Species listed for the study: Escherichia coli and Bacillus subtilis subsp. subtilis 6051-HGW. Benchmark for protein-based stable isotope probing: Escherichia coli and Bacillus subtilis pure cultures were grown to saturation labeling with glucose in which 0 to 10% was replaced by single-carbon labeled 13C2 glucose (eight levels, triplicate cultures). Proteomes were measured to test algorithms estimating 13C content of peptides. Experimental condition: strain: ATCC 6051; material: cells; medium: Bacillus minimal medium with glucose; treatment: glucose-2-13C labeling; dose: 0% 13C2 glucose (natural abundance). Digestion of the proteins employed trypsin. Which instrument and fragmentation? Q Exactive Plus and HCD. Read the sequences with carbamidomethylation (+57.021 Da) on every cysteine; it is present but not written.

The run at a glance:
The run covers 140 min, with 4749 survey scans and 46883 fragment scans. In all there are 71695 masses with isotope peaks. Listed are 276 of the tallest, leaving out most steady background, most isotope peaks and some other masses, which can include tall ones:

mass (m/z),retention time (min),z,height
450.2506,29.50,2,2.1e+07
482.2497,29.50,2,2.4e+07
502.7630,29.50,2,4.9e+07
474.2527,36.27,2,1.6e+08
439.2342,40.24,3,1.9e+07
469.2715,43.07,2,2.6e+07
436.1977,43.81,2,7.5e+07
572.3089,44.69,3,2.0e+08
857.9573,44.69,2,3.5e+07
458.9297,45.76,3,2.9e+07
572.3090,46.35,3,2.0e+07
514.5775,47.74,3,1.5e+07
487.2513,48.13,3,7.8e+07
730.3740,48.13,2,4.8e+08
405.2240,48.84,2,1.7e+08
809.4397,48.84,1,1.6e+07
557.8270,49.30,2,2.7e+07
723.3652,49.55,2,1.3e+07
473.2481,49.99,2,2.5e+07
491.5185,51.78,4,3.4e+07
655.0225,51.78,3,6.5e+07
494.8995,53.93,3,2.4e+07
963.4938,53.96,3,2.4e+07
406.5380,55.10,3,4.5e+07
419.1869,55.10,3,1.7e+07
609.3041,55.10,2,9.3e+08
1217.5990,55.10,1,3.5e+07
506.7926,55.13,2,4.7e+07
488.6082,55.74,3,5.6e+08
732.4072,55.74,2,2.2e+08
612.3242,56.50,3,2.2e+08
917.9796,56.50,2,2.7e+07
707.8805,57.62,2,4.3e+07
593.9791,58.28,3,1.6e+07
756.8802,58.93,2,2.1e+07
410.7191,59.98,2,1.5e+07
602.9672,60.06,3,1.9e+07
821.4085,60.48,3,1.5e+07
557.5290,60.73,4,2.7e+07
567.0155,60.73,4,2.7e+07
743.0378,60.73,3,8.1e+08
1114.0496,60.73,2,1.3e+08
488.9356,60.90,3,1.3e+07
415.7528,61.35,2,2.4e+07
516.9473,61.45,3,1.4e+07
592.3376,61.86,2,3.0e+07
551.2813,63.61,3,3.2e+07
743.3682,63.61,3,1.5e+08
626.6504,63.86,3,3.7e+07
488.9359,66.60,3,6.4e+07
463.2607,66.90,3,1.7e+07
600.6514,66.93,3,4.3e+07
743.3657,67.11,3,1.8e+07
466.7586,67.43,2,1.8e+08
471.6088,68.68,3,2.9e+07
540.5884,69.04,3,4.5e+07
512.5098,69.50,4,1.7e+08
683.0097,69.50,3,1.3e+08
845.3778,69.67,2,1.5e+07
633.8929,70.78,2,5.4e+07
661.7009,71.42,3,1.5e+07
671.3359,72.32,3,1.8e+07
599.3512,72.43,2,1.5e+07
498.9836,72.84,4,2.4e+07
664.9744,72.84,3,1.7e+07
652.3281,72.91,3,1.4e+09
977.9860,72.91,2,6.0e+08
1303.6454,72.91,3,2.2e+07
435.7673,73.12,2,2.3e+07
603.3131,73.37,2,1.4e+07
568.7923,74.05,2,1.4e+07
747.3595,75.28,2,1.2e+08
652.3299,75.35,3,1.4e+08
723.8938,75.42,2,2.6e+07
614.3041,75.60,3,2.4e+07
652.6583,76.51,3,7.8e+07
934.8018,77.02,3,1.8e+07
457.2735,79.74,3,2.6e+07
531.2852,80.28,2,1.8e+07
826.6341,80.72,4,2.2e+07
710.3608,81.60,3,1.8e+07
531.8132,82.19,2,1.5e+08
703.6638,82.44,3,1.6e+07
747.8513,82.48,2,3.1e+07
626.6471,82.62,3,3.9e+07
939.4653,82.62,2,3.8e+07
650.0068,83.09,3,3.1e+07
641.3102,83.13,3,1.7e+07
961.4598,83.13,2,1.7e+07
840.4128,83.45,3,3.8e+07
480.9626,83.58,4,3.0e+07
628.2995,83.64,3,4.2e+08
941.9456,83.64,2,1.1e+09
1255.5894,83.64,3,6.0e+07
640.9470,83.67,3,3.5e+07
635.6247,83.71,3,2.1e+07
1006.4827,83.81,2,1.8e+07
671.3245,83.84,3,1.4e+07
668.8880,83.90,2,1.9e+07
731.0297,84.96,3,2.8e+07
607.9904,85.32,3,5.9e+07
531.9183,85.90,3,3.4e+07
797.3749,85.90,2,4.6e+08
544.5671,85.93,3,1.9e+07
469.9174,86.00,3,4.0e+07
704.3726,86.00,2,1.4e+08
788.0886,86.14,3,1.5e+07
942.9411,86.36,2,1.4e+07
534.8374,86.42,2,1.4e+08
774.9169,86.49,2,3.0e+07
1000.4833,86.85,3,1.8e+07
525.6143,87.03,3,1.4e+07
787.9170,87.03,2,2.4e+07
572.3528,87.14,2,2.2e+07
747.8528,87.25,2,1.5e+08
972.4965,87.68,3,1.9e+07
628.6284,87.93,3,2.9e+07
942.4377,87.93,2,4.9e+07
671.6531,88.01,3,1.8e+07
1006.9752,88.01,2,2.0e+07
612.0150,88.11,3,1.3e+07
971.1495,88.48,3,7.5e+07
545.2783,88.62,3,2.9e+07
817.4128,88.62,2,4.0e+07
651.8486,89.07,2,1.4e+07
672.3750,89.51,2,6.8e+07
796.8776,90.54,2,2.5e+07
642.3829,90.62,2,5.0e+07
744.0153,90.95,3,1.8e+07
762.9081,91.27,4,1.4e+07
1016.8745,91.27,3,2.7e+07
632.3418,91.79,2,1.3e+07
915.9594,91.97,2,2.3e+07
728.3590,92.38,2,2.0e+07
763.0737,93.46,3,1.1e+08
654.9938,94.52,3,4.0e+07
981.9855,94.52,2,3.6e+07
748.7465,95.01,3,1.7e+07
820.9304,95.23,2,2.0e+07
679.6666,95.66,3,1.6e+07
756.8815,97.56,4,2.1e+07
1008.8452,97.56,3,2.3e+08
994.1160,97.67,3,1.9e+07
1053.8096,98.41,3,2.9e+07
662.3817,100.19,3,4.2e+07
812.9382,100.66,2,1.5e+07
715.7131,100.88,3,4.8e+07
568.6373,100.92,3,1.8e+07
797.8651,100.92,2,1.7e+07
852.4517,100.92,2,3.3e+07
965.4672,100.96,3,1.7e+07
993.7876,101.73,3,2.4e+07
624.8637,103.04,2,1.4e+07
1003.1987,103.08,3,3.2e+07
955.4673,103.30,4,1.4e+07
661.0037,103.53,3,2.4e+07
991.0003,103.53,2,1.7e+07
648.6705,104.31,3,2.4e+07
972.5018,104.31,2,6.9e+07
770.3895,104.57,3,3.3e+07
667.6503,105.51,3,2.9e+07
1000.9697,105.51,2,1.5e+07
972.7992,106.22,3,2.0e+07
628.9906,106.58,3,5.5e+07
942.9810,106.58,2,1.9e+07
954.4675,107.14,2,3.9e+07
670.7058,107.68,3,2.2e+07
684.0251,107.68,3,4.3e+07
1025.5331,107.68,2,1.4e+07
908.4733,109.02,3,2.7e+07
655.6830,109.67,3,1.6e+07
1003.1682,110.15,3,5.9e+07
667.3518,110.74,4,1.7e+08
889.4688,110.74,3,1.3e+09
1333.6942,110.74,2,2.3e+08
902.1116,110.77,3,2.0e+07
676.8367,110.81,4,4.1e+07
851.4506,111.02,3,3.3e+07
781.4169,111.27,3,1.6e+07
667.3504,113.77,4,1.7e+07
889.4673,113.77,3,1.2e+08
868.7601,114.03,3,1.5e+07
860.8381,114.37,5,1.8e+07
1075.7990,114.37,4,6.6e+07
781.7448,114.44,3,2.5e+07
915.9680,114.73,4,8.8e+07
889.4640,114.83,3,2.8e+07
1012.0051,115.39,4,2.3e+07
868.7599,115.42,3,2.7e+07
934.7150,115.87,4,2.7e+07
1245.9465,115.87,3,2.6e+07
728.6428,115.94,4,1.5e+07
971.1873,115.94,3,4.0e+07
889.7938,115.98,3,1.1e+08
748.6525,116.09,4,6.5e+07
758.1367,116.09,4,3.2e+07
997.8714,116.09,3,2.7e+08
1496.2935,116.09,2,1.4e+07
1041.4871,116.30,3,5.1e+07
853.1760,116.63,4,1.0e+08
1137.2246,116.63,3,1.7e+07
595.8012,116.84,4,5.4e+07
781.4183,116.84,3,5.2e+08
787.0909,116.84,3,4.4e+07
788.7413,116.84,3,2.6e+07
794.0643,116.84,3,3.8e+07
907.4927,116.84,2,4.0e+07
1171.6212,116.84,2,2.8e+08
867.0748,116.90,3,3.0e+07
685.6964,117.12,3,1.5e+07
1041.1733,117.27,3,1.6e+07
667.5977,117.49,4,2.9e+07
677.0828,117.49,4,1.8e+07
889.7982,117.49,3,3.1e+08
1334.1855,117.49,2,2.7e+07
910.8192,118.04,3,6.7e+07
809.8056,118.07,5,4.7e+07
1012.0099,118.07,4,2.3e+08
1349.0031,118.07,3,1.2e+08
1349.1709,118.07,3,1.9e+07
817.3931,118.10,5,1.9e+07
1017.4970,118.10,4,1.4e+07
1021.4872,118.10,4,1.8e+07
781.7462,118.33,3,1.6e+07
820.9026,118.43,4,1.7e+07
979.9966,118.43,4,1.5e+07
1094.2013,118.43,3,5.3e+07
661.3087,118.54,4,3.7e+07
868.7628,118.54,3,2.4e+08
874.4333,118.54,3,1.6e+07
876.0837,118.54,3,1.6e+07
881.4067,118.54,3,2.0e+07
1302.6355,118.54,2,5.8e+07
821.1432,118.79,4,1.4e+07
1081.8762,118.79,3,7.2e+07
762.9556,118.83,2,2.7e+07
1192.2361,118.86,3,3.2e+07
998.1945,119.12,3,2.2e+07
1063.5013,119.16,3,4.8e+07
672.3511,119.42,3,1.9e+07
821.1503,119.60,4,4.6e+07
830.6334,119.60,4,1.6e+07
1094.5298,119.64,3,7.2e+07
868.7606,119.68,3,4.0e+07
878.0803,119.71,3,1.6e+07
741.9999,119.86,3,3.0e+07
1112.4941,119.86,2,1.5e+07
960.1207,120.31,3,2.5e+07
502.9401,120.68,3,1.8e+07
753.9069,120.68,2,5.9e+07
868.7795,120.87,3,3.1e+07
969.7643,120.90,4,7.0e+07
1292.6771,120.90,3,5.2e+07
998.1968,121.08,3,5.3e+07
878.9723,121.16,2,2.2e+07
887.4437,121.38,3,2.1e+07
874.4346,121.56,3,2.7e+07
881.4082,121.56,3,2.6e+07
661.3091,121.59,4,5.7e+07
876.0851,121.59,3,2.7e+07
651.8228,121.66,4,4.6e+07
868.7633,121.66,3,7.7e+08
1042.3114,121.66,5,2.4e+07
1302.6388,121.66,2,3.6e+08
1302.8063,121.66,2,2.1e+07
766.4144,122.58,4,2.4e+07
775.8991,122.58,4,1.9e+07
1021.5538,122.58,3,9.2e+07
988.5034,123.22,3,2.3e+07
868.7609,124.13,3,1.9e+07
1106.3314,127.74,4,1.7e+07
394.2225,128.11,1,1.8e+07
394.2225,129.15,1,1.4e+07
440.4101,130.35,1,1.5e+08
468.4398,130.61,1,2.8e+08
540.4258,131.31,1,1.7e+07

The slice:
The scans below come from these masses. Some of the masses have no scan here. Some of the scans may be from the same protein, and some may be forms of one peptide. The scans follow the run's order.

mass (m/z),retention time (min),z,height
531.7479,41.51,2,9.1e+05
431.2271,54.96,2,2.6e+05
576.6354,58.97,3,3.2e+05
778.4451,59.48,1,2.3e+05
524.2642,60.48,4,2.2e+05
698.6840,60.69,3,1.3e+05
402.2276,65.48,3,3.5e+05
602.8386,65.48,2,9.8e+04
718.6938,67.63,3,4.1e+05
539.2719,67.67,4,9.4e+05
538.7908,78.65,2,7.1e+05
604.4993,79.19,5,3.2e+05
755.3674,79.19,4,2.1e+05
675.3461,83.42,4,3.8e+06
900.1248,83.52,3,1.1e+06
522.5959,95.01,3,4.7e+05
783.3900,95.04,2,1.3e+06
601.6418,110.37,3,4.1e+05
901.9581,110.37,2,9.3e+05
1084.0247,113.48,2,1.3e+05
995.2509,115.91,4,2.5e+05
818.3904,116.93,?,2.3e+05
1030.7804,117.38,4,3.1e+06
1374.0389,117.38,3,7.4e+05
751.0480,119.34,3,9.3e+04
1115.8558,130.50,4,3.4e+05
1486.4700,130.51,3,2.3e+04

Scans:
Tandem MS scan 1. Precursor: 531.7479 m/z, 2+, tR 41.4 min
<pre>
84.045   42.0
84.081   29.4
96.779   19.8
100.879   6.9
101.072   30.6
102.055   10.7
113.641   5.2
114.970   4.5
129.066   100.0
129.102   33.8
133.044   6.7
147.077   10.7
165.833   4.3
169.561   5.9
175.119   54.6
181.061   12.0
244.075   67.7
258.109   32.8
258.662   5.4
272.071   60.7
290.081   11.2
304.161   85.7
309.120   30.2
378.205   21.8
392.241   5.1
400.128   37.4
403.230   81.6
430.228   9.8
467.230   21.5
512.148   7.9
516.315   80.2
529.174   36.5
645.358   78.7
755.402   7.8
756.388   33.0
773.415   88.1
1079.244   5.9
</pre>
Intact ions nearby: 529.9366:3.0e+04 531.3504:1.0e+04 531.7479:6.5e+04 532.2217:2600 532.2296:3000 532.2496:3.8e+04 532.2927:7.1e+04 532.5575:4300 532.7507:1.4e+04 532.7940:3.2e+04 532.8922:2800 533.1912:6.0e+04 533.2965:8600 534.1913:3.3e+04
Peaks accounted for:
ion	m/z
y1 +R	175.119
y2 +E	304.161
y3 +V	403.230
y4 +L	516.315
y4^2+	258.662
y5 +E	645.358
y6 +Q	773.415
y7^2+ +C	467.230
b2 +EC	290.081
y6-H2O	755.402
y6-NH3	756.388
y6-H2O^2+	378.205
b2-H2O	272.071
b3-H2O	400.128
b4-H2O	529.174
a1	102.055
int QE	258.109
imm E-H2O	84.045
imm Q	101.072
imm C(cam)	133.044
Best match: ECQELVER
Chance of being right: 0.99

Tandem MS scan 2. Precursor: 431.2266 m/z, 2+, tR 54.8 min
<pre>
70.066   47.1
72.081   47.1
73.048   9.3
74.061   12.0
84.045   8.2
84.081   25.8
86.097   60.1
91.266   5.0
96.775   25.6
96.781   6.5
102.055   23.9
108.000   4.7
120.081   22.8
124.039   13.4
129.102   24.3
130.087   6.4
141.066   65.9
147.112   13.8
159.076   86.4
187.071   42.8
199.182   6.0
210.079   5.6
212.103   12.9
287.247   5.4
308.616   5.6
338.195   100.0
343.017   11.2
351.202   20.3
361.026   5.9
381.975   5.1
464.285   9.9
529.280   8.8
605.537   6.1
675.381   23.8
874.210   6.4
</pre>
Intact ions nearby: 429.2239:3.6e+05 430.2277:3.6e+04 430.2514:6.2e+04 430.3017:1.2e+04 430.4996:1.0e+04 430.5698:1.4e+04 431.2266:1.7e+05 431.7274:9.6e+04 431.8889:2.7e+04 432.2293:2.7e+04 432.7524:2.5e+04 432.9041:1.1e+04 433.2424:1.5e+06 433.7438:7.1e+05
Peaks accounted for:
ion	m/z
y1 +K	147.112
y3 +GF	351.202
y4 +L	464.285
y6 +PN	675.381
y6^2+	338.195
b2 +GE	187.071
y1-H2O	129.102
y1-NH3	130.087
a2	159.076
int PN	212.103
int PNLGF	529.280
imm P	70.066
imm E-H2O	84.045
imm K-NH3	84.081
imm L/I	86.097
imm E	102.055
imm F	120.081
Best match: GEPNLGFK
Chance of being right: 0.95

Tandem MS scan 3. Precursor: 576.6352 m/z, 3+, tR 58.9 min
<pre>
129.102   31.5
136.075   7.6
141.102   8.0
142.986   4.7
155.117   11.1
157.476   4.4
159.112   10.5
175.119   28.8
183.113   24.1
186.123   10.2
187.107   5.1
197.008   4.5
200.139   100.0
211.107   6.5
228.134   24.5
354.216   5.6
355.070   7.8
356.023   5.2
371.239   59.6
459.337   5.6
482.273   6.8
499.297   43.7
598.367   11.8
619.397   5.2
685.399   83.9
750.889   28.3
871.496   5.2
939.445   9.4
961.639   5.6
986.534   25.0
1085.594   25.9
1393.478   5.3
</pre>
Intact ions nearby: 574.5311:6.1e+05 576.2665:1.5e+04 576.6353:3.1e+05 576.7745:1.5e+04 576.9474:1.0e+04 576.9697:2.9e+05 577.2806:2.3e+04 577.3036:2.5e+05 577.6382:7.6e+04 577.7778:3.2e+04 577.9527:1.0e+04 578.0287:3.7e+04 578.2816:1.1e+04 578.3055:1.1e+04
Peaks accounted for:
ion	m/z
y1 +R	175.119
y3 +PV	371.239
y3^2+	186.123
y4 +Q	499.297
y5 +V	598.367
y6 +S	685.399
y8 +SV	871.496
y9 +D	986.534
y10 +V	1085.594
y14^2+	750.889
b2 +NL	228.134
y3-NH3	354.216
y4-NH3	482.273
b2-NH3	211.107
a2	200.139
int SV-CO	159.112
int SV	187.107
Best match: NLDDGKVDSVSVQPVR
Chance of being right: 0.99

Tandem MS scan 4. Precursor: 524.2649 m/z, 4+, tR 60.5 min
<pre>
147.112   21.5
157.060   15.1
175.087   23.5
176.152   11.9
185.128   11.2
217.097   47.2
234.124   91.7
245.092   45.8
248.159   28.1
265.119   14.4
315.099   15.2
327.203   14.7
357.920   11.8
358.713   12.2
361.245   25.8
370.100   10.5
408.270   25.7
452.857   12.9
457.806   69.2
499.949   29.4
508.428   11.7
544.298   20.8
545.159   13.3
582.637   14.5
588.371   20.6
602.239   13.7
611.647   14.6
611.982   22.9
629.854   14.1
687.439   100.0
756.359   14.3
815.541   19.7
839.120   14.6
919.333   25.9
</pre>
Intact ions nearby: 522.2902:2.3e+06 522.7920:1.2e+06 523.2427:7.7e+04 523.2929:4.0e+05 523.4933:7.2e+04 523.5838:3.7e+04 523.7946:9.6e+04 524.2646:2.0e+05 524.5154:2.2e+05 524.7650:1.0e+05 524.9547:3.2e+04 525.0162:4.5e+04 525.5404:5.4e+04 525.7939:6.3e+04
Peaks accounted for:
ion	m/z
y1 +K	147.112
y2 +T	248.159
y3 +L	361.245
y5 +NI	588.371
y6 +V	687.439
y7 +K	815.541
y7^2+	408.270
y8^2+ +V	457.806
y11^2+ +NDD	629.854
y14^3+ +DEK	544.298
y15^3+ +D	582.637
y16^3+ +S	611.647
b2-NH3	245.092
a2	234.124
int VNI	327.203
y16^3+ isotope	611.982
Best match: NFSDDEKNDDVKVNILTK
Chance of being right: 0.99

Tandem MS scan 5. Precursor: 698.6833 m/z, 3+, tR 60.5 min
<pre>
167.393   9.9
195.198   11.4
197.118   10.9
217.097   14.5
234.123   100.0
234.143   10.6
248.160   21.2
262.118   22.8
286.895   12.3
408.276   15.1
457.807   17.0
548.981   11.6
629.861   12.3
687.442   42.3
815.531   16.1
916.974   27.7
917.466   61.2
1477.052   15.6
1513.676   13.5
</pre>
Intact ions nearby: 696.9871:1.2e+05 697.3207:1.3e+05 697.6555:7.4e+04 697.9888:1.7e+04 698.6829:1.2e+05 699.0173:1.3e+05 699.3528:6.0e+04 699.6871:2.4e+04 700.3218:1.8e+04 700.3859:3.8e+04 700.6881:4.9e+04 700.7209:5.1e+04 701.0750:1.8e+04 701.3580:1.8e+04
Same neutral mass as scan 4, at another charge and at about the same time. The peaks in common include scan 4's y2, y6, y7, y7^2+, y8^2+ and y11^2+.
Peaks accounted for:
ion	m/z
y2 +TK	248.160
y6	687.442
y7 +K	815.531
y7^2+	408.276
y8^2+ +V	457.807
y11^2+ +NDD	629.861
y16^2+	916.974
b2 +NF	262.118
a2	234.123
Best match: NFSDDEKNDDVKVNILTK
Chance of being right: 0.90

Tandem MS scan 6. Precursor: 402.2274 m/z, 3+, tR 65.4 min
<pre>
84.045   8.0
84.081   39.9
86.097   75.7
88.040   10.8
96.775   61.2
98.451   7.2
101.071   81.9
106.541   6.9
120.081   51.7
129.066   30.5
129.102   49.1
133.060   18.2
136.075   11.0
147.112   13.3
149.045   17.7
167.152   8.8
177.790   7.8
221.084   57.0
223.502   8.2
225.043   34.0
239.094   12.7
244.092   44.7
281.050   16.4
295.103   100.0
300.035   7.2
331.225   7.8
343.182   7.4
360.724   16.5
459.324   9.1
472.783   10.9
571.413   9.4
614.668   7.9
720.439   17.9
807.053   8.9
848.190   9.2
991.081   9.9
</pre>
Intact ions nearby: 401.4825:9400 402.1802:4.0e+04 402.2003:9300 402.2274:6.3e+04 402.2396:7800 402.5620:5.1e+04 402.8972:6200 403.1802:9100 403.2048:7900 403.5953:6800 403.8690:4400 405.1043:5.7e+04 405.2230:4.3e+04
Peaks accounted for:
ion	m/z
y1 +K	147.112
y4 +ALK	459.324
y6 +FN	720.439
y6^2+	360.724
b2 +GA	129.066
b3 +D	244.092
y1-H2O	129.102
y8-NH3^2+	472.783
a2	101.071
imm Q-NH3	84.045
imm K-NH3	84.081
imm L/I	86.097
imm D	88.040
imm F	120.081
Best match: GADQIFNALKK
Chance of being right: 0.99

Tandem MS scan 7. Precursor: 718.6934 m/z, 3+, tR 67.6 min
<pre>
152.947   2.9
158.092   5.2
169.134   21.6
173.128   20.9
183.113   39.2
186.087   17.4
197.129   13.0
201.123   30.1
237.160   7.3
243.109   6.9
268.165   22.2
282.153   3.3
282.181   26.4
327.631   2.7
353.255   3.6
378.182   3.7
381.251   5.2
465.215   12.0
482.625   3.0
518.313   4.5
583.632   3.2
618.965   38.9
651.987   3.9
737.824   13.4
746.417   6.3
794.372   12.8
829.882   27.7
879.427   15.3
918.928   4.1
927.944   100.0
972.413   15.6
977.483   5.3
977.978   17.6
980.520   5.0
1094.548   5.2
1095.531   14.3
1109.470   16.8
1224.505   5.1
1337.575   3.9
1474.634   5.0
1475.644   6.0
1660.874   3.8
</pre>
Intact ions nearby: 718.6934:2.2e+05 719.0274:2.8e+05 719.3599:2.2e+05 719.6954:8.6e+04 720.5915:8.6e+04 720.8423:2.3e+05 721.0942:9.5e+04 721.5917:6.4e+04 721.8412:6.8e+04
Peaks accounted for:
ion	m/z
y3 +CAK	378.182
y4 +S	465.215
y9	972.413
y10 +H	1109.470
y11 +D	1224.505
y12 +L	1337.575
y13 +H	1474.634
y13^2+	737.824
y14^2+ +I	794.372
y15^2+ +A	829.882
y16^2+ +V	879.427
y17^2+ +P	927.944
y17^3+	618.965
y18^2+ +V	977.483
y18^3+	651.987
b2 +VT	201.123
y17-H2O^2+	918.928
b2-H2O	183.113
b3-H2O	282.181
a2	173.128
int VP-CO	169.134
int VP	197.129
int PVA	268.165
int PVAI	381.251
int PVAIH	518.313
y13 isotope	1475.644
Best match: VTVPVAIHLDHGSSFESCAK
Chance of being right: 0.99

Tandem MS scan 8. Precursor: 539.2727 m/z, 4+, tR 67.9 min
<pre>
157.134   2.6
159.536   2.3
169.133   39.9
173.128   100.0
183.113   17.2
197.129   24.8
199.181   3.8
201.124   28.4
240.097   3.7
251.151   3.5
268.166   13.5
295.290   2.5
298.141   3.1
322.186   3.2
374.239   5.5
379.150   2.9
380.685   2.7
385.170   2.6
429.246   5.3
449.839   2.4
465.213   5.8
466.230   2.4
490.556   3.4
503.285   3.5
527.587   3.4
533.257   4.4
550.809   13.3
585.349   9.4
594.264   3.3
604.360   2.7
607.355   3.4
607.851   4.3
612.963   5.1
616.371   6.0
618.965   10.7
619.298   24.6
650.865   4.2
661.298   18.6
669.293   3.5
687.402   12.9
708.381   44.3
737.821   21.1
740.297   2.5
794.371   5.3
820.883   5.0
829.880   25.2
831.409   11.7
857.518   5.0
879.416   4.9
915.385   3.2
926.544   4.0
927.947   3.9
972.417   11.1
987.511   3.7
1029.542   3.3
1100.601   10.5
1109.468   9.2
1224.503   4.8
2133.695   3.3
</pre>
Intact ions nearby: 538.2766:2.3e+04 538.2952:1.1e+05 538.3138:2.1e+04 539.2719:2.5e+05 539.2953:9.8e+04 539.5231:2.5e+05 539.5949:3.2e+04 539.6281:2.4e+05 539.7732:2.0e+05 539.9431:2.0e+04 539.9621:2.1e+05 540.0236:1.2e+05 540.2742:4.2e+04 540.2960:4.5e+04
The same neutral mass as scan 7, in a different charge state and at about the same time. The peaks in common include scan 7's y10, y11, y13^2+, y14^2+, y15^2+, y16^2+, y17^2+ and y17^3+.
Peaks accounted for:
ion	m/z
y4	465.213
y5 +E	594.264
y8 +SSF	915.385
y9 +G	972.417
y10 +H	1109.468
y11 +D	1224.503
y12^2+ +L	669.293
y13^2+ +H	737.821
y14^2+ +I	794.371
y15^2+ +A	829.880
y16^2+ +V	879.416
y17^2+ +P	927.947
y17^3+	618.965
b2 +VT	201.124
y15-H2O^2+	820.883
b2-H2O	183.113
a2	173.128
int VP-CO	169.133
int VP	197.129
int IH	251.151
int PVA	268.166
int AIH	322.186
Best match: VTVPVAIHLDHGSSFESCAK
Chance of being right: 0.99
Another precursor seems to contribute: KGM[Oxidation]EQAVAVAIENLK, charge 3, m/z 539.63; its peaks: y3 374.239, y4 503.285, y5 616.371, b6 661.298, y6 687.402, b8 831.409

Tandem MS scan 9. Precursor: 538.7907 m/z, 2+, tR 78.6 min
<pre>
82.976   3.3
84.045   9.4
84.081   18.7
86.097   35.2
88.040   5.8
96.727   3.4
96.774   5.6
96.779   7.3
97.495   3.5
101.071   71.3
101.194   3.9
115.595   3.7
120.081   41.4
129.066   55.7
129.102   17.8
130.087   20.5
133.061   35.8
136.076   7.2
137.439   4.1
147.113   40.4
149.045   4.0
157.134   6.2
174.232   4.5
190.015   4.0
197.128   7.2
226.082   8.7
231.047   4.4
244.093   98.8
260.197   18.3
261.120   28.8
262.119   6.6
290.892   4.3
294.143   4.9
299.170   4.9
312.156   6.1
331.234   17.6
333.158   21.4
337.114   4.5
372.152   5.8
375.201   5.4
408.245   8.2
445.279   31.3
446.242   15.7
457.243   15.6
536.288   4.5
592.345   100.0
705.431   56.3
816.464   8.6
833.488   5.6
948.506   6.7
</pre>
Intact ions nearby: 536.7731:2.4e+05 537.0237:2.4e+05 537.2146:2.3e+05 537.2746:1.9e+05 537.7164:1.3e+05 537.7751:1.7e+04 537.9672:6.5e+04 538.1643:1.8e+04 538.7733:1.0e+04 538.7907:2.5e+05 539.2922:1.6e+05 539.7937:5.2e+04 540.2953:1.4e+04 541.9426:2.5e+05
Against scan 6, this peptide measures about 128.09 Da lighter. Shared peaks include that scan's b2, b3 and y1. Moved by the same mass: that scan's y4 to 331.234 (y3 here), y6 to 592.345 (y5 here).
Peaks accounted for:
ion	m/z
y1 +K	147.113
y2 +L	260.197
y3 +A	331.234
y4 +N	445.279
y5 +F	592.345
y6 +I	705.431
y7 +Q	833.488
b2 +GA	129.066
b3 +D	244.093
b4 +Q	372.152
y1-H2O	129.102
y1-NH3	130.087
y7-NH3	816.464
b3-H2O	226.082
a2	101.071
int FN	262.119
int NAL	299.170
int FNA	333.158
int IFN	375.201
int IFNA	446.242
imm Q-NH3	84.045
imm K-NH3	84.081
imm L/I	86.097
imm D	88.040
imm F	120.081
Best match: GADQIFNALK
Chance of being right: 0.99

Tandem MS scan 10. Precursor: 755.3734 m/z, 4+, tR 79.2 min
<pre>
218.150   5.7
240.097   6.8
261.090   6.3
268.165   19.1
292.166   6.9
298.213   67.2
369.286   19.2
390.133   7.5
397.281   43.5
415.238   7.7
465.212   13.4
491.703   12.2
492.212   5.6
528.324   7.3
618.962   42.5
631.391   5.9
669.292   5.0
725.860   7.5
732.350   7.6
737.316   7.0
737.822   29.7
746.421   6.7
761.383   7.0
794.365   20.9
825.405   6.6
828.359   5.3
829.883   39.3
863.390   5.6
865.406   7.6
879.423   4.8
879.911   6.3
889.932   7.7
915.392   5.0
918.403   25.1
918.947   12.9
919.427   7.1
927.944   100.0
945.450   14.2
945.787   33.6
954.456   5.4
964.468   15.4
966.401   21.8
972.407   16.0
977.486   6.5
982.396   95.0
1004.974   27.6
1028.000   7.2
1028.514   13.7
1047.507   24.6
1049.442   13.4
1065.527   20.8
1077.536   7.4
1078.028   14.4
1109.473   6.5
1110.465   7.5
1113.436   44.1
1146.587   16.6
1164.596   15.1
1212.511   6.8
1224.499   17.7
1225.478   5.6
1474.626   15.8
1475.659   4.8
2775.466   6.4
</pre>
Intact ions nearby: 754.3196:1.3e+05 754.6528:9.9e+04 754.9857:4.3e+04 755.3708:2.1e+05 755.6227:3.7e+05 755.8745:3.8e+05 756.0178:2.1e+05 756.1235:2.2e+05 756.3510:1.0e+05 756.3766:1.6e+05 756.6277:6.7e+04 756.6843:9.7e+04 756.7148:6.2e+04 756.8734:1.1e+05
Against scan 8, this peptide measures about 864.40 Da heavier. The peaks in common include that scan's y11, y12^2+, y13^2+, y14^2+, y15^2+, y16^2+, y17^2+ and y17^3+. Shifted by that mass: scan 8's b2 to 1065.527 (b9 here).
Peaks accounted for:
ion	m/z
y2 +AK	218.150
y4 +SC	465.212
y7 +SFE	828.359
y8 +S	915.392
y9 +G	972.407
y10 +H	1109.473
y11 +D	1224.499
y12^2+ +L	669.292
y13 +H	1474.626
y13^2+	737.822
y13^3+	492.212
y14^2+ +I	794.365
y15^2+ +A	829.883
y16^2+ +V	879.423
y17^2+ +P	927.944
y17^3+	618.962
y18^2+ +V	977.486
y19^2+ +T	1028.000
y20^2+ +V	1077.536
y21^3+ +K	761.383
y25^3+	945.450
b6	737.316
b7 +K	865.406
b8 +V	964.468
b9 +T	1065.527
b10 +V	1164.596
y17-H2O^2+	918.947
y17-NH3^2+	919.427
b9-H2O	1047.507
b10-H2O	1146.587
int ME	261.090
int PVA	268.165
int YK	292.166
int MEE	390.133
int PVAIHL	631.391
y25^3+ isotope	945.787
y20^2+ isotope	1078.028
Best match: ALMEEYKVTVPVAIHLDHGSSFESCAK
Chance of being right: 0.99

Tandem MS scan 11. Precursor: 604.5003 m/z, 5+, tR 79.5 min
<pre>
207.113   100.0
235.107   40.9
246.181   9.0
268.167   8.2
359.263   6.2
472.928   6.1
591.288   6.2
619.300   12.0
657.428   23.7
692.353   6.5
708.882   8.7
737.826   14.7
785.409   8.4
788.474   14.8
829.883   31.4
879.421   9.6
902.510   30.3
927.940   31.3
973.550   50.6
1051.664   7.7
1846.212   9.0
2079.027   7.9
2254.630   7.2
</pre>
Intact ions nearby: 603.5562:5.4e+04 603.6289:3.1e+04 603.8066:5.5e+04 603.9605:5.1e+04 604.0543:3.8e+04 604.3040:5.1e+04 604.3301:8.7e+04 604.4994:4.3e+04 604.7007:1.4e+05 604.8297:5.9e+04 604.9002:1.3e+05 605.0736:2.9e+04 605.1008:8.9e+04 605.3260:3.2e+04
The same neutral mass as scan 10, in a different charge state and at about the same time. The peaks in common include scan 10's y13^2+, y15^2+, y16^2+ and y17^2+.
Peaks accounted for:
ion	m/z
y13^2+	737.826
y15^2+ +AI	829.883
y16^2+ +V	879.421
y17^2+ +P	927.940
Best match: ALMEEYKVTVPVAIHLDHGSSFESCAK
Chance of being right: 0.60
Runners-up: another sequence or form [0.40]

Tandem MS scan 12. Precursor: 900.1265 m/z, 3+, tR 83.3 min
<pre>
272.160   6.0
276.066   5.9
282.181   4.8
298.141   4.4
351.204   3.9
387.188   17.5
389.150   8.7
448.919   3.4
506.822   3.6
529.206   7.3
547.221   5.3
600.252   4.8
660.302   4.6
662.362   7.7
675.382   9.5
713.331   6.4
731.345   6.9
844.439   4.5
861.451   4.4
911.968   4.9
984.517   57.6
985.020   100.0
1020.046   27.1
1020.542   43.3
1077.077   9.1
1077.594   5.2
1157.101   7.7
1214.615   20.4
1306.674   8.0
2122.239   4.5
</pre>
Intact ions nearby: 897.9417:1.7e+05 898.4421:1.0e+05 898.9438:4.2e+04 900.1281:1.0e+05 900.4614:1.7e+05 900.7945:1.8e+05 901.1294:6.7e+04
Peaks accounted for:
ion	m/z
y3 +GFK	351.204
y6 +PNL	675.382
y8 +GE	861.451
y12	1306.674
y19^2+	984.517
y20^2+ +A	1020.046
b3 +TGI	272.160
b4 +D	387.188
b5 +C	547.221
b6 +L	660.302
b7 +A	731.345
b5-H2O	529.206
b7-H2O	713.331
int DC	276.066
int LAP	282.181
int IDC	389.150
y19^2+ isotope	985.020
y20^2+ isotope	1020.542
Best match: TGIDCLAPALGSVHGPYKGEPNLGFK
Chance of being right: 0.90

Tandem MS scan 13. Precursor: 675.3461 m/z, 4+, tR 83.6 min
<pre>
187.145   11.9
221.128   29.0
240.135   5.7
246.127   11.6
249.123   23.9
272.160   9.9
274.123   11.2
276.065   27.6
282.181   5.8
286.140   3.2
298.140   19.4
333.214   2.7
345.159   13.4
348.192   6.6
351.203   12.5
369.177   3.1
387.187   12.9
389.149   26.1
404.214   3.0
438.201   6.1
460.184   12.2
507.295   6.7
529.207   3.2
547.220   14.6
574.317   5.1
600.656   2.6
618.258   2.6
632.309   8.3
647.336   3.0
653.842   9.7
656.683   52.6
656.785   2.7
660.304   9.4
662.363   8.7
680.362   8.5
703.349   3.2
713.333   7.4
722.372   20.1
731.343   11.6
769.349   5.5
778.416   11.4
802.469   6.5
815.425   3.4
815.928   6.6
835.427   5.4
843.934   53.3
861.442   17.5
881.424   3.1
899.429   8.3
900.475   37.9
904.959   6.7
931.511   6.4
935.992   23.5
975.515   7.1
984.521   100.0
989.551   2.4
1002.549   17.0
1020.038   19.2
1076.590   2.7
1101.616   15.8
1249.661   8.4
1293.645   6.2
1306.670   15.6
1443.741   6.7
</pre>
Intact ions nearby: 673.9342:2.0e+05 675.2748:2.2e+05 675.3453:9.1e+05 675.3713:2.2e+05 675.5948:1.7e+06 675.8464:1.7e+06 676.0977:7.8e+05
Same neutral mass as scan 12, in a different charge state and at about the same time. Shared peaks include that scan's b5, b6, b7, y3, y8, y12, y19^2+ and y20^2+.
Peaks accounted for:
ion	m/z
y3 +GFK	351.203
y8	861.442
y9 +K	989.551
y11 +PY	1249.661
y12 +G	1306.670
y12^2+	653.842
y13 +H	1443.741
y13^2+	722.372
y15^2+ +SV	815.425
y16^2+ +G	843.934
y17^2+ +L	900.475
y17^3+	600.656
y18^2+ +A	935.992
y19^2+ +P	984.521
y19^3+	656.683
y20^2+ +A	1020.038
y20^3+	680.362
y21^2+ +L	1076.590
b3 +TGI	272.160
b4 +D	387.187
b5 +C	547.220
b6 +L	660.304
b7 +A	731.343
b9 +PA	899.429
y16-NH3^2+	835.427
y19-H2O^2+	975.515
b4-H2O	369.177
b5-H2O	529.207
b7-H2O	713.333
b9-H2O	881.424
a6	632.309
a7	703.349
int APA	240.135
int CL-CO	246.127
int CL	274.123
int DC	276.065
int LAP	282.181
int GID	286.140
int CLA	345.159
int IDC	389.149
int DCLA	460.184
y15^2+ isotope	815.928
Best match: TGIDCLAPALGSVHGPYKGEPNLGFK
Chance of being right: 0.99

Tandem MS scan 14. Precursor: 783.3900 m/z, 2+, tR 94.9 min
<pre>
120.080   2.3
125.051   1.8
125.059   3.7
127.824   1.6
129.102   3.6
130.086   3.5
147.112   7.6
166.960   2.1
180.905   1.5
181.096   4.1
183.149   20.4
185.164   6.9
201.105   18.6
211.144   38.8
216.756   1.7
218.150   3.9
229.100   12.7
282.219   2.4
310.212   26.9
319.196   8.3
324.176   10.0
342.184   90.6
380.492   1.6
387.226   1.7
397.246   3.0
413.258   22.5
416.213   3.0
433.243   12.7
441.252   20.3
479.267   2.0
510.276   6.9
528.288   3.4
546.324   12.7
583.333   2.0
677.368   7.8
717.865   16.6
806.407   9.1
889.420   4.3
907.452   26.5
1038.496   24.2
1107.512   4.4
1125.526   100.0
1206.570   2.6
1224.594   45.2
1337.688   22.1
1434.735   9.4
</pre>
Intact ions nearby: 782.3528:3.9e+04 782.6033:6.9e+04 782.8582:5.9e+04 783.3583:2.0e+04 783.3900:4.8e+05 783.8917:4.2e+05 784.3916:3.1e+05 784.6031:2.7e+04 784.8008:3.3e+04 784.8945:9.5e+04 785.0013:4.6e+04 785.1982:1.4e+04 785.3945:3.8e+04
Peaks accounted for:
ion	m/z
y1 +K	147.112
y2 +A	218.150
y3 +T	319.196
y4 +N	433.243
y5 +L	546.324
y6 +M	677.368
y7 +E	806.407
y8 +T	907.452
y9 +M	1038.496
y10 +S	1125.526
y11 +V	1224.594
y12 +L	1337.688
y13 +P	1434.735
y13^2+	717.865
b2 +MP	229.100
b3 +L	342.184
b4 +V	441.252
b5 +S	528.288
b8 +MTE	889.420
y1-H2O	129.102
y1-NH3	130.086
y4-NH3	416.213
y10-H2O	1107.512
y11-H2O	1206.570
b3-H2O	324.176
b5-H2O	510.276
a2	201.105
a4	413.258
int PL-CO	183.149
int PL	211.144
int PLV	310.212
int PLVS	397.246
Best match: MPLVSMTEMLNTAK
Chance of being right: 0.99

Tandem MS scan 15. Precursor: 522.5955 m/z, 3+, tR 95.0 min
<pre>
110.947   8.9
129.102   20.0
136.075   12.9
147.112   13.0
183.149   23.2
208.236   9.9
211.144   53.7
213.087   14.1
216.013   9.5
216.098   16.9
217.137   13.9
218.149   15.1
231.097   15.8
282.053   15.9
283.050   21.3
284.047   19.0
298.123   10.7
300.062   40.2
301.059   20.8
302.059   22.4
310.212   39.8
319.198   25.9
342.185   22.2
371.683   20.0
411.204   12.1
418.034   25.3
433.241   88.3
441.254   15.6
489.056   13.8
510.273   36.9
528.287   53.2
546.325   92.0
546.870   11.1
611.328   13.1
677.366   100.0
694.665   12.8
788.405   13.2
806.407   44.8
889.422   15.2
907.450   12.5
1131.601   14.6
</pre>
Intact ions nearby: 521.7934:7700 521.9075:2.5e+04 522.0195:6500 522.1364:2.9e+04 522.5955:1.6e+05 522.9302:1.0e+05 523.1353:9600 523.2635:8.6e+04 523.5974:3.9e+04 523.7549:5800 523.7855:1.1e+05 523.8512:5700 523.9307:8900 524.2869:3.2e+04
The same neutral mass as scan 14, in a different charge state and at about the same time. The peaks in common include that scan's y1, y2, y3, y4, y5, y6, y7 and y8.
Peaks accounted for:
ion	m/z
y1 +K	147.112
y2 +A	218.149
y3 +T	319.198
y4 +N	433.241
y5 +L	546.325
y6 +M	677.366
y7 +E	806.407
y8 +T	907.450
b3 +MPL	342.185
b4 +V	441.254
b5 +S	528.287
b8 +MTE	889.422
y1-H2O	129.102
y7-H2O	788.405
b5-H2O	510.273
int PL-CO	183.149
int PL	211.144
int TE-H2O	213.087
int NT	216.098
int TE	231.097
int PLV	310.212
Best match: MPLVSMTEMLNTAK
Chance of being right: 0.99

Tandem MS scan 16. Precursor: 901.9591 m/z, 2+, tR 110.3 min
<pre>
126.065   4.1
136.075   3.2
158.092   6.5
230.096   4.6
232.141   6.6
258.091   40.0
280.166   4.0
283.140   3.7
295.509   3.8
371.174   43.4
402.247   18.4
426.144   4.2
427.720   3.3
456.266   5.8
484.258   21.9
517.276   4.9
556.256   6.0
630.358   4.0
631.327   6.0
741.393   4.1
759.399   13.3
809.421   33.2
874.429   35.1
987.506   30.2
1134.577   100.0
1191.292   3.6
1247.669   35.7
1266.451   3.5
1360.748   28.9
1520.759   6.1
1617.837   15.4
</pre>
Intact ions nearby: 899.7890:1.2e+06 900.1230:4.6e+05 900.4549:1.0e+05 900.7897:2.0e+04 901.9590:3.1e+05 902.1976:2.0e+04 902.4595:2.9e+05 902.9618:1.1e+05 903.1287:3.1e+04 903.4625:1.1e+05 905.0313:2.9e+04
Peaks accounted for:
ion	m/z
y2 +GR	232.141
y4 +AV	402.247
y5 +D	517.276
y6 +I	630.358
y7 +E	759.399
y8 +D	874.429
y9 +I	987.506
y10 +F	1134.577
y11 +I	1247.669
y12 +L	1360.748
y13 +C	1520.759
y14 +P	1617.837
y14^2+	809.421
b3 +NAP	283.140
b5 +CL	556.256
y7-H2O	741.393
b4-NH3	426.144
a2	158.092
int PC-CO	230.096
int PC	258.091
int PCL	371.174
int PCLI	484.258
int PCLIF	631.327
Best match: NAPCLIFIDEIDAVGR
Chance of being right: 0.99

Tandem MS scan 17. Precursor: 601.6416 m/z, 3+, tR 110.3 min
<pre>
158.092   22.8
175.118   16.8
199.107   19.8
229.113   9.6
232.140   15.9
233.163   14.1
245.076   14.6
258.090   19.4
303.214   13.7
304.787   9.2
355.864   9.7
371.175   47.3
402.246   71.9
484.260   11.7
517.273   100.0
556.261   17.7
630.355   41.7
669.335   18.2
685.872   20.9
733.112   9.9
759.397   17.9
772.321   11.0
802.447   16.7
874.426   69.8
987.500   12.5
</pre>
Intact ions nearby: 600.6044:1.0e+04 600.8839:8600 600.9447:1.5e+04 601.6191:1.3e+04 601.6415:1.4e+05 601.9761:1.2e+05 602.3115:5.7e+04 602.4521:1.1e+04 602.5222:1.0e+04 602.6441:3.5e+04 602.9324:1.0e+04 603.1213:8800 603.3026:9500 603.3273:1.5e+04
Same neutral mass as scan 16, in a different charge state and at about the same time. Recurring here: scan 16's b5, y2, y4, y5, y6, y7, y8 and y9.
Peaks accounted for:
ion	m/z
y1 +R	175.118
y2 +G	232.140
y4 +AV	402.246
y5 +D	517.273
y6 +I	630.355
y7 +E	759.397
y8 +D	874.426
y9 +I	987.500
b5	556.261
b6 +I	669.335
a2	158.092
int DE	245.076
int PC	258.090
int PCL	371.175
int PCLI	484.260
Best match: NAPCLIFIDEIDAVGR
Chance of being right: 0.99

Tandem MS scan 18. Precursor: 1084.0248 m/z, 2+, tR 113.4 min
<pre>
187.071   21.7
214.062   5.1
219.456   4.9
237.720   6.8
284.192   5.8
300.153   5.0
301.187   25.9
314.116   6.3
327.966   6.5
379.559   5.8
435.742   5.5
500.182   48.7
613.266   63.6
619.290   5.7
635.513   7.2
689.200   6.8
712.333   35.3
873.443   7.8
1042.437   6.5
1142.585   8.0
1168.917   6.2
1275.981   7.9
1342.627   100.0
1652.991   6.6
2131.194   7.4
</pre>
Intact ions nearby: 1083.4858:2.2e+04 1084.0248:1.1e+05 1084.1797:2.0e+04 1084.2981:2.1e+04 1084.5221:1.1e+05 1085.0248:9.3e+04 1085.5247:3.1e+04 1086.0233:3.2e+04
Peaks accounted for: none
Best match: not identified

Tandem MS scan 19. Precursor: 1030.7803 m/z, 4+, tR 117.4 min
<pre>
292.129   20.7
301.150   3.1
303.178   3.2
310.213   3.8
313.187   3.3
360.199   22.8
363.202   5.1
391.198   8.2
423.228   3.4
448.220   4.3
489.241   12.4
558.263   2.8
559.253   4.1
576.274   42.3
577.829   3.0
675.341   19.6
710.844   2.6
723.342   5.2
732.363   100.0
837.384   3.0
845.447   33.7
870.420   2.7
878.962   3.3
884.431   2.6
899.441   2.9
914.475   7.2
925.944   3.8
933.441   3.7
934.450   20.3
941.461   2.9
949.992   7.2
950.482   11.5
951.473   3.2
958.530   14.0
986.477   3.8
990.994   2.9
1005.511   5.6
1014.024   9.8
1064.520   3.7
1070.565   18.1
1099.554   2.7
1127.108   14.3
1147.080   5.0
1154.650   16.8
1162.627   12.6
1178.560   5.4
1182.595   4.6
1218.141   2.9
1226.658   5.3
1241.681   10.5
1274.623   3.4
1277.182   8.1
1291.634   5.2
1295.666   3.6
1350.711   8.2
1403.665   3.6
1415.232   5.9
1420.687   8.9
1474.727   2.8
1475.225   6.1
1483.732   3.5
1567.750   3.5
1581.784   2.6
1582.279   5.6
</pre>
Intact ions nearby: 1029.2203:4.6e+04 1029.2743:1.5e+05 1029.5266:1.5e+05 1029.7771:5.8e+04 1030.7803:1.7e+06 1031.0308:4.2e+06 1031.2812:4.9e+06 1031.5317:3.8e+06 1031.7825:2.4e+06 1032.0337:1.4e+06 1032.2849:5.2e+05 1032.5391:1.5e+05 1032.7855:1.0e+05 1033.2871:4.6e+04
Peaks accounted for:
ion	m/z
y3 +AGR	303.178
y4 +G	360.199
y5 +E	489.241
y7 +VS	675.341
y8 +G	732.363
y9 +L	845.447
y9^2+	423.228
y10 +I	958.530
y12 +PV	1154.650
y12^2+	577.829
y13 +S	1241.681
y17^2+	878.962
y18^2+ +A	914.475
y19^2+ +A	949.992
y20^2+ +Q	1014.024
y21^2+ +L	1070.565
y22^2+ +I	1127.108
y23^2+ +A	1162.627
y24^2+ +Q	1226.658
y25^2+ +T	1277.182
y26^2+ +F	1350.711
y27^2+ +E	1415.232
b3 +GYA	292.129
b4 +V	391.198
b5 +G	448.220
b6 +Q	576.274
b7 +F	723.342
b8 +N	837.384
b9 +L	950.482
b10 +N	1064.520
b11 +N	1178.560
b12 +L	1291.634
b13 +E	1420.687
b14 +F	1567.750
b27^2+	1483.732
b29^2+ +PV	1581.784
y20-NH3^2+	1005.511
y24-NH3^2+	1218.141
b6-H2O	558.263
b6-NH3	559.253
b9-NH3	933.441
b12-NH3	1274.623
b13-NH3	1403.665
b27-H2O^2+	1474.727
b27-NH3^2+	1475.225
a4	363.202
int TQA	301.150
int PVI	310.213
int QAI	313.187
b29^2+ isotope	1582.279
Best match: GYAVGQFNLNNLEFTQAILQAAEEEKSPVILGVSEGAGR
Chance of being right: 0.99

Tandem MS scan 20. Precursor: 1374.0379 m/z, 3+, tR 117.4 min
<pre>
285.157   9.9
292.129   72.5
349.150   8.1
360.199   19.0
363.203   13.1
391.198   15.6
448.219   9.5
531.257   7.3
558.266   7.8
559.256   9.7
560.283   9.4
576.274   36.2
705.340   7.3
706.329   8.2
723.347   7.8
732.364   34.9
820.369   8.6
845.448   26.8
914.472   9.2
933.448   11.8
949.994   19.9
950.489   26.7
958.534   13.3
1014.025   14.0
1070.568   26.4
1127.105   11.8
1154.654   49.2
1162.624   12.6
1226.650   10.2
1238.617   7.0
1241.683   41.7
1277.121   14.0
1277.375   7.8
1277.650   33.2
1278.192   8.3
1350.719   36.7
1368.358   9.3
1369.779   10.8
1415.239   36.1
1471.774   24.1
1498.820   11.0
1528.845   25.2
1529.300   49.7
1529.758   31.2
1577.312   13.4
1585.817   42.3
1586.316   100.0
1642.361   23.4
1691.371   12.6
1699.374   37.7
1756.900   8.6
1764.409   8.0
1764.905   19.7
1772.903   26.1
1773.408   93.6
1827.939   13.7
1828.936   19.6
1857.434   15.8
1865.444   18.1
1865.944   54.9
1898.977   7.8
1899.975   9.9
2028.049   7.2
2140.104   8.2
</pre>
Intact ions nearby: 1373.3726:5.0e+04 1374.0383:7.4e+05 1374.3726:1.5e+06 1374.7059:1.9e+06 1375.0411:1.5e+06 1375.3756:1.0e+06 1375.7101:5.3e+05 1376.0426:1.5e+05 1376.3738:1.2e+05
The same neutral mass as scan 19, in a different charge state and at about the same time. Recurring here: scan 19's y19^2+, y20^2+, y21^2+, y22^2+, y23^2+, y24^2+, y26^2+ and y27^2+.
Peaks accounted for:
ion	m/z
y4	360.199
y8	732.364
y9 +L	845.448
y10 +I	958.534
y12 +PV	1154.654
y13 +S	1241.683
y14 +K	1369.779
y15 +E	1498.820
y17 +EE	1756.900
y18 +A	1827.939
y18^2+	914.472
y19 +A	1898.977
y19^2+	949.994
y20^2+ +Q	1014.025
y21 +L	2140.104
y21^2+	1070.568
y22^2+ +I	1127.105
y23^2+ +A	1162.624
y24^2+ +Q	1226.650
y26^2+ +FT	1350.719
y27^2+ +E	1415.239
y28^2+ +L	1471.774
y30^2+ +NN	1585.817
y31^2+ +L	1642.361
y32^2+ +N	1699.374
y35^2+ +GQF	1865.444
b3 +GYA	292.129
b4 +V	391.198
b5 +G	448.219
b6 +Q	576.274
b7 +F	723.347
b33^2+	1772.903
y30-NH3^2+	1577.312
b6-H2O	558.266
b6-NH3	559.256
b7-H2O	705.340
b8-NH3	820.369
b9-NH3	933.448
b33-NH3^2+	1764.409
a4	363.203
parent-NH3^3+	1368.358
int VGQ	285.157
y19^2+ isotope	950.489
y30^2+ isotope	1586.316
b33-NH3^2+ isotope	1764.905
b33^2+ isotope	1773.408
y18 isotope	1828.936
y35^2+ isotope	1865.944
y19 isotope	1899.975
Best match: GYAVGQFNLNNLEFTQAILQAAEEEKSPVILGVSEGAGR
Chance of being right: 0.99

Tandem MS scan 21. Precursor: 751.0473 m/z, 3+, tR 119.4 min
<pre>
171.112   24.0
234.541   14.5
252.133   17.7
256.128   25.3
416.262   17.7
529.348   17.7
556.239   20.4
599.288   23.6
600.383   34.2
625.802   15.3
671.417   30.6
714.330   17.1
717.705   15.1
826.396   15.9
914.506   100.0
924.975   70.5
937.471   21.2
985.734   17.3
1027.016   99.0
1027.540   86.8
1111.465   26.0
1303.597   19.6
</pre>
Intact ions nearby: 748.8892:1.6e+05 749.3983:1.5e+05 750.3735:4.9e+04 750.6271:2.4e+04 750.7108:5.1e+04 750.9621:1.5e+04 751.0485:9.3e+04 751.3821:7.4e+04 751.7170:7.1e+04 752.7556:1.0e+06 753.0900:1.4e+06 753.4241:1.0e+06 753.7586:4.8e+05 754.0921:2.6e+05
Peaks accounted for:
ion	m/z
y4	416.262
y5 +L	529.348
y6 +A	600.383
y7 +A	671.417
y9 +NE	914.506
y18^2+	924.975
y20^2+ +GF	1027.016
b3 +TPG	256.128
b11	1111.465
a2	171.112
Best match: TPGFSGADLENLLNEAALVAAR + a sodium ion in place of a proton (+21.982 Da) (site open)
Chance of being right: 0.40
Runners-up: another sequence or form [0.60]

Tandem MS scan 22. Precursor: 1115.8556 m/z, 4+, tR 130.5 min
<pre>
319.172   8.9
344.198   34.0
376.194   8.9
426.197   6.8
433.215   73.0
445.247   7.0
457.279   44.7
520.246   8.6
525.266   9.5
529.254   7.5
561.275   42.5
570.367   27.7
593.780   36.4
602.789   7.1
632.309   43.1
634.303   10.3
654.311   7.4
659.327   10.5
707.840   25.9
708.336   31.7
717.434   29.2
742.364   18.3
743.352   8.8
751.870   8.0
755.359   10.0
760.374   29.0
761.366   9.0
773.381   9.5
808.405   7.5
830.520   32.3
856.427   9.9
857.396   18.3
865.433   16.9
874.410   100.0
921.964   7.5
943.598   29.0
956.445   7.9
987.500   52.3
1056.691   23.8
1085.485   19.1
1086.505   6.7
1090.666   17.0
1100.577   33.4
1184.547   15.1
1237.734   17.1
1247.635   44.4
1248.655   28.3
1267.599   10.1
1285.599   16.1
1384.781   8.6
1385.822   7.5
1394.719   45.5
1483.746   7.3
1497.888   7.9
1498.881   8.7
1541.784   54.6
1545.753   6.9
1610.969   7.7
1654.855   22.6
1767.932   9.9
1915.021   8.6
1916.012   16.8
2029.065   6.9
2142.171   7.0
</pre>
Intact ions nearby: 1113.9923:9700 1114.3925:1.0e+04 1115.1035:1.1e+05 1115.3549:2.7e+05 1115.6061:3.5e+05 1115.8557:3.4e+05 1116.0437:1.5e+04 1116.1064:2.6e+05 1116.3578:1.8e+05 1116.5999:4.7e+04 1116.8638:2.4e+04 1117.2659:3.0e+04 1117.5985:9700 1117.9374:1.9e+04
Peaks accounted for:
ion	m/z
y3 +GSR	319.172
y4 +G	376.194
y5 +G	433.215
y6 +Q	561.275
y7 +A	632.309
y8 +Q	760.374
y9 +N	874.410
y10 +L	987.500
y11 +L	1100.577
y12 +F	1247.635
y13 +F	1394.719
y14 +F	1541.784
y15 +L	1654.855
y16 +I	1767.932
y17 +F	1915.021
b5	525.266
b6 +E	654.311
b7 +T	755.359
b10 +SGW	1085.485
b11 +V	1184.547
b12 +T	1285.599
b14 +FL	1545.753
y8-H2O	742.364
y8-NH3	743.352
y9-NH3	857.396
b12-H2O	1267.599
int PFV	344.198
int EPAQ	426.197
int IPFV	457.279
int PFVII	570.367
int PFVIIF	717.434
y17 isotope	1916.012
Best match: VEPAQETSGWVTFLTTIIPFVIIFILFFFLLNQAQGGGSR at M+3
Chance of being right: 0.99

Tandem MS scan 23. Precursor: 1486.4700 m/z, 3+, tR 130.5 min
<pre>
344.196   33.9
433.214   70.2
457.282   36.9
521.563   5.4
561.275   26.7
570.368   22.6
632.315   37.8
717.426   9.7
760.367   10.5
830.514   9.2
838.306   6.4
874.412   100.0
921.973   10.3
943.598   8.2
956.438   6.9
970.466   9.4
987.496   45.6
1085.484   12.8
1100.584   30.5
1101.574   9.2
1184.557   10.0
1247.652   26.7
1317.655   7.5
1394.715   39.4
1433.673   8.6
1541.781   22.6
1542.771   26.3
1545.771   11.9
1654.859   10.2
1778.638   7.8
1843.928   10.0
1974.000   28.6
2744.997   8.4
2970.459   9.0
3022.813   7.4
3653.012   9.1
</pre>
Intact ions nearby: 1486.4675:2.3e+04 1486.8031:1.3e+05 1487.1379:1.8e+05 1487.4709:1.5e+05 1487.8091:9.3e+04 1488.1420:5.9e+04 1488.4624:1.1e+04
Peaks accounted for:
ion	m/z
y5	433.214
y6 +Q	561.275
y7 +A	632.315
y8 +Q	760.367
y9 +N	874.412
y10 +L	987.496
y11 +L	1100.584
y12 +F	1247.652
y13 +F	1394.715
y14 +F	1541.781
y15 +L	1654.859
b10	1085.484
b11 +V	1184.557
b14 +TFL	1545.771
b18	1974.000
y10-NH3	970.466
b17-NH3	1843.928
int PFV	344.196
int IPFV	457.282
int PFVII	570.368
Best match: VEPAQETSGWVTFLTTIIPFVIIFILFFFLLNQAQGGGSR
Chance of being right: 0.90

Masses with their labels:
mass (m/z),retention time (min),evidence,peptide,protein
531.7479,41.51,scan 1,ECQELVER,fbaA
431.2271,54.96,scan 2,GEPNLGFK,fbaA (or a close relative)
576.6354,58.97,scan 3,NLDDGKVDSVSVQPVR,ftsH
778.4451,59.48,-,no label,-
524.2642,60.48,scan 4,NFSDDEKNDDVKVNILTK,ftsH
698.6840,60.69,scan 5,NFSDDEKNDDVKVNILTK,ftsH
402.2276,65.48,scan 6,GADQIFNALKK,ftsH
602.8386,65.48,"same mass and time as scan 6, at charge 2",GADQIFNALKK,ftsH
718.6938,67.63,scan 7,VTVPVAIHLDHGSSFESCAK,fbaA
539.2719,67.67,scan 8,VTVPVAIHLDHGSSFESCAK,fbaA
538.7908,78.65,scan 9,GADQIFNALK,ftsH
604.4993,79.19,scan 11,ALMEEYKVTVPVAIHLDHGSSFESCAK (uncertain),"fbaA, if the peptide is right"
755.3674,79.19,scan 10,ALMEEYKVTVPVAIHLDHGSSFESCAK,fbaA
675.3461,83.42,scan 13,TGIDCLAPALGSVHGPYKGEPNLGFK,fbaA
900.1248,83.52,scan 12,TGIDCLAPALGSVHGPYKGEPNLGFK,fbaA
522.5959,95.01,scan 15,MPLVSMTEMLNTAK,fbaA
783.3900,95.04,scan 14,MPLVSMTEMLNTAK,fbaA
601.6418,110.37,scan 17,NAPCLIFIDEIDAVGR,ftsH
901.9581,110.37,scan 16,NAPCLIFIDEIDAVGR,ftsH
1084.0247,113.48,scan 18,no label,-
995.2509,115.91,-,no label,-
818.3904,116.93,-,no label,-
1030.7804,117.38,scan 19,GYAVGQFNLNNLEFTQAILQAAEEEKSPVILGVSEGAGR,fbaA
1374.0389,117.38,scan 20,GYAVGQFNLNNLEFTQAILQAAEEEKSPVILGVSEGAGR,fbaA
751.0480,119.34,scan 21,TPGFSGADLENLLNEAALVAAR with a sodium ion in place of a proton (+21.982 Da) (unlocalised) (only a guess),"ftsH, if the peptide is right"
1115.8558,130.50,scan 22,VEPAQETSGWVTFLTTIIPFVIIFILFFFLLNQAQGGGSR at M+3,ftsH
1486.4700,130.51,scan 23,VEPAQETSGWVTFLTTIIPFVIIFILFFFLLNQAQGGGSR,ftsH

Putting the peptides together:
- Scans 1, 2, 7, 8, 10, 12, 13, 14, 15, 19 and 20: 7 peptides of Probable fructose-bisphosphate aldolase (fbaA, P13243). These scans cover residues 1-14, 17-55, 69-95 and 160-193 of its 285 residues. 1 of the peptides could also come from a close relative. Scan 11 may belong here too.
- Scans 3, 4, 5, 6, 9, 16, 17, 22 and 23: 6 peptides of ATP-dependent zinc metalloprotease FtsH (ftsH, P37476). These scans cover residues 43-58, 85-95, 100-139, 252-267 and 610-627 of its 637 residues. Scan 21 may belong here too.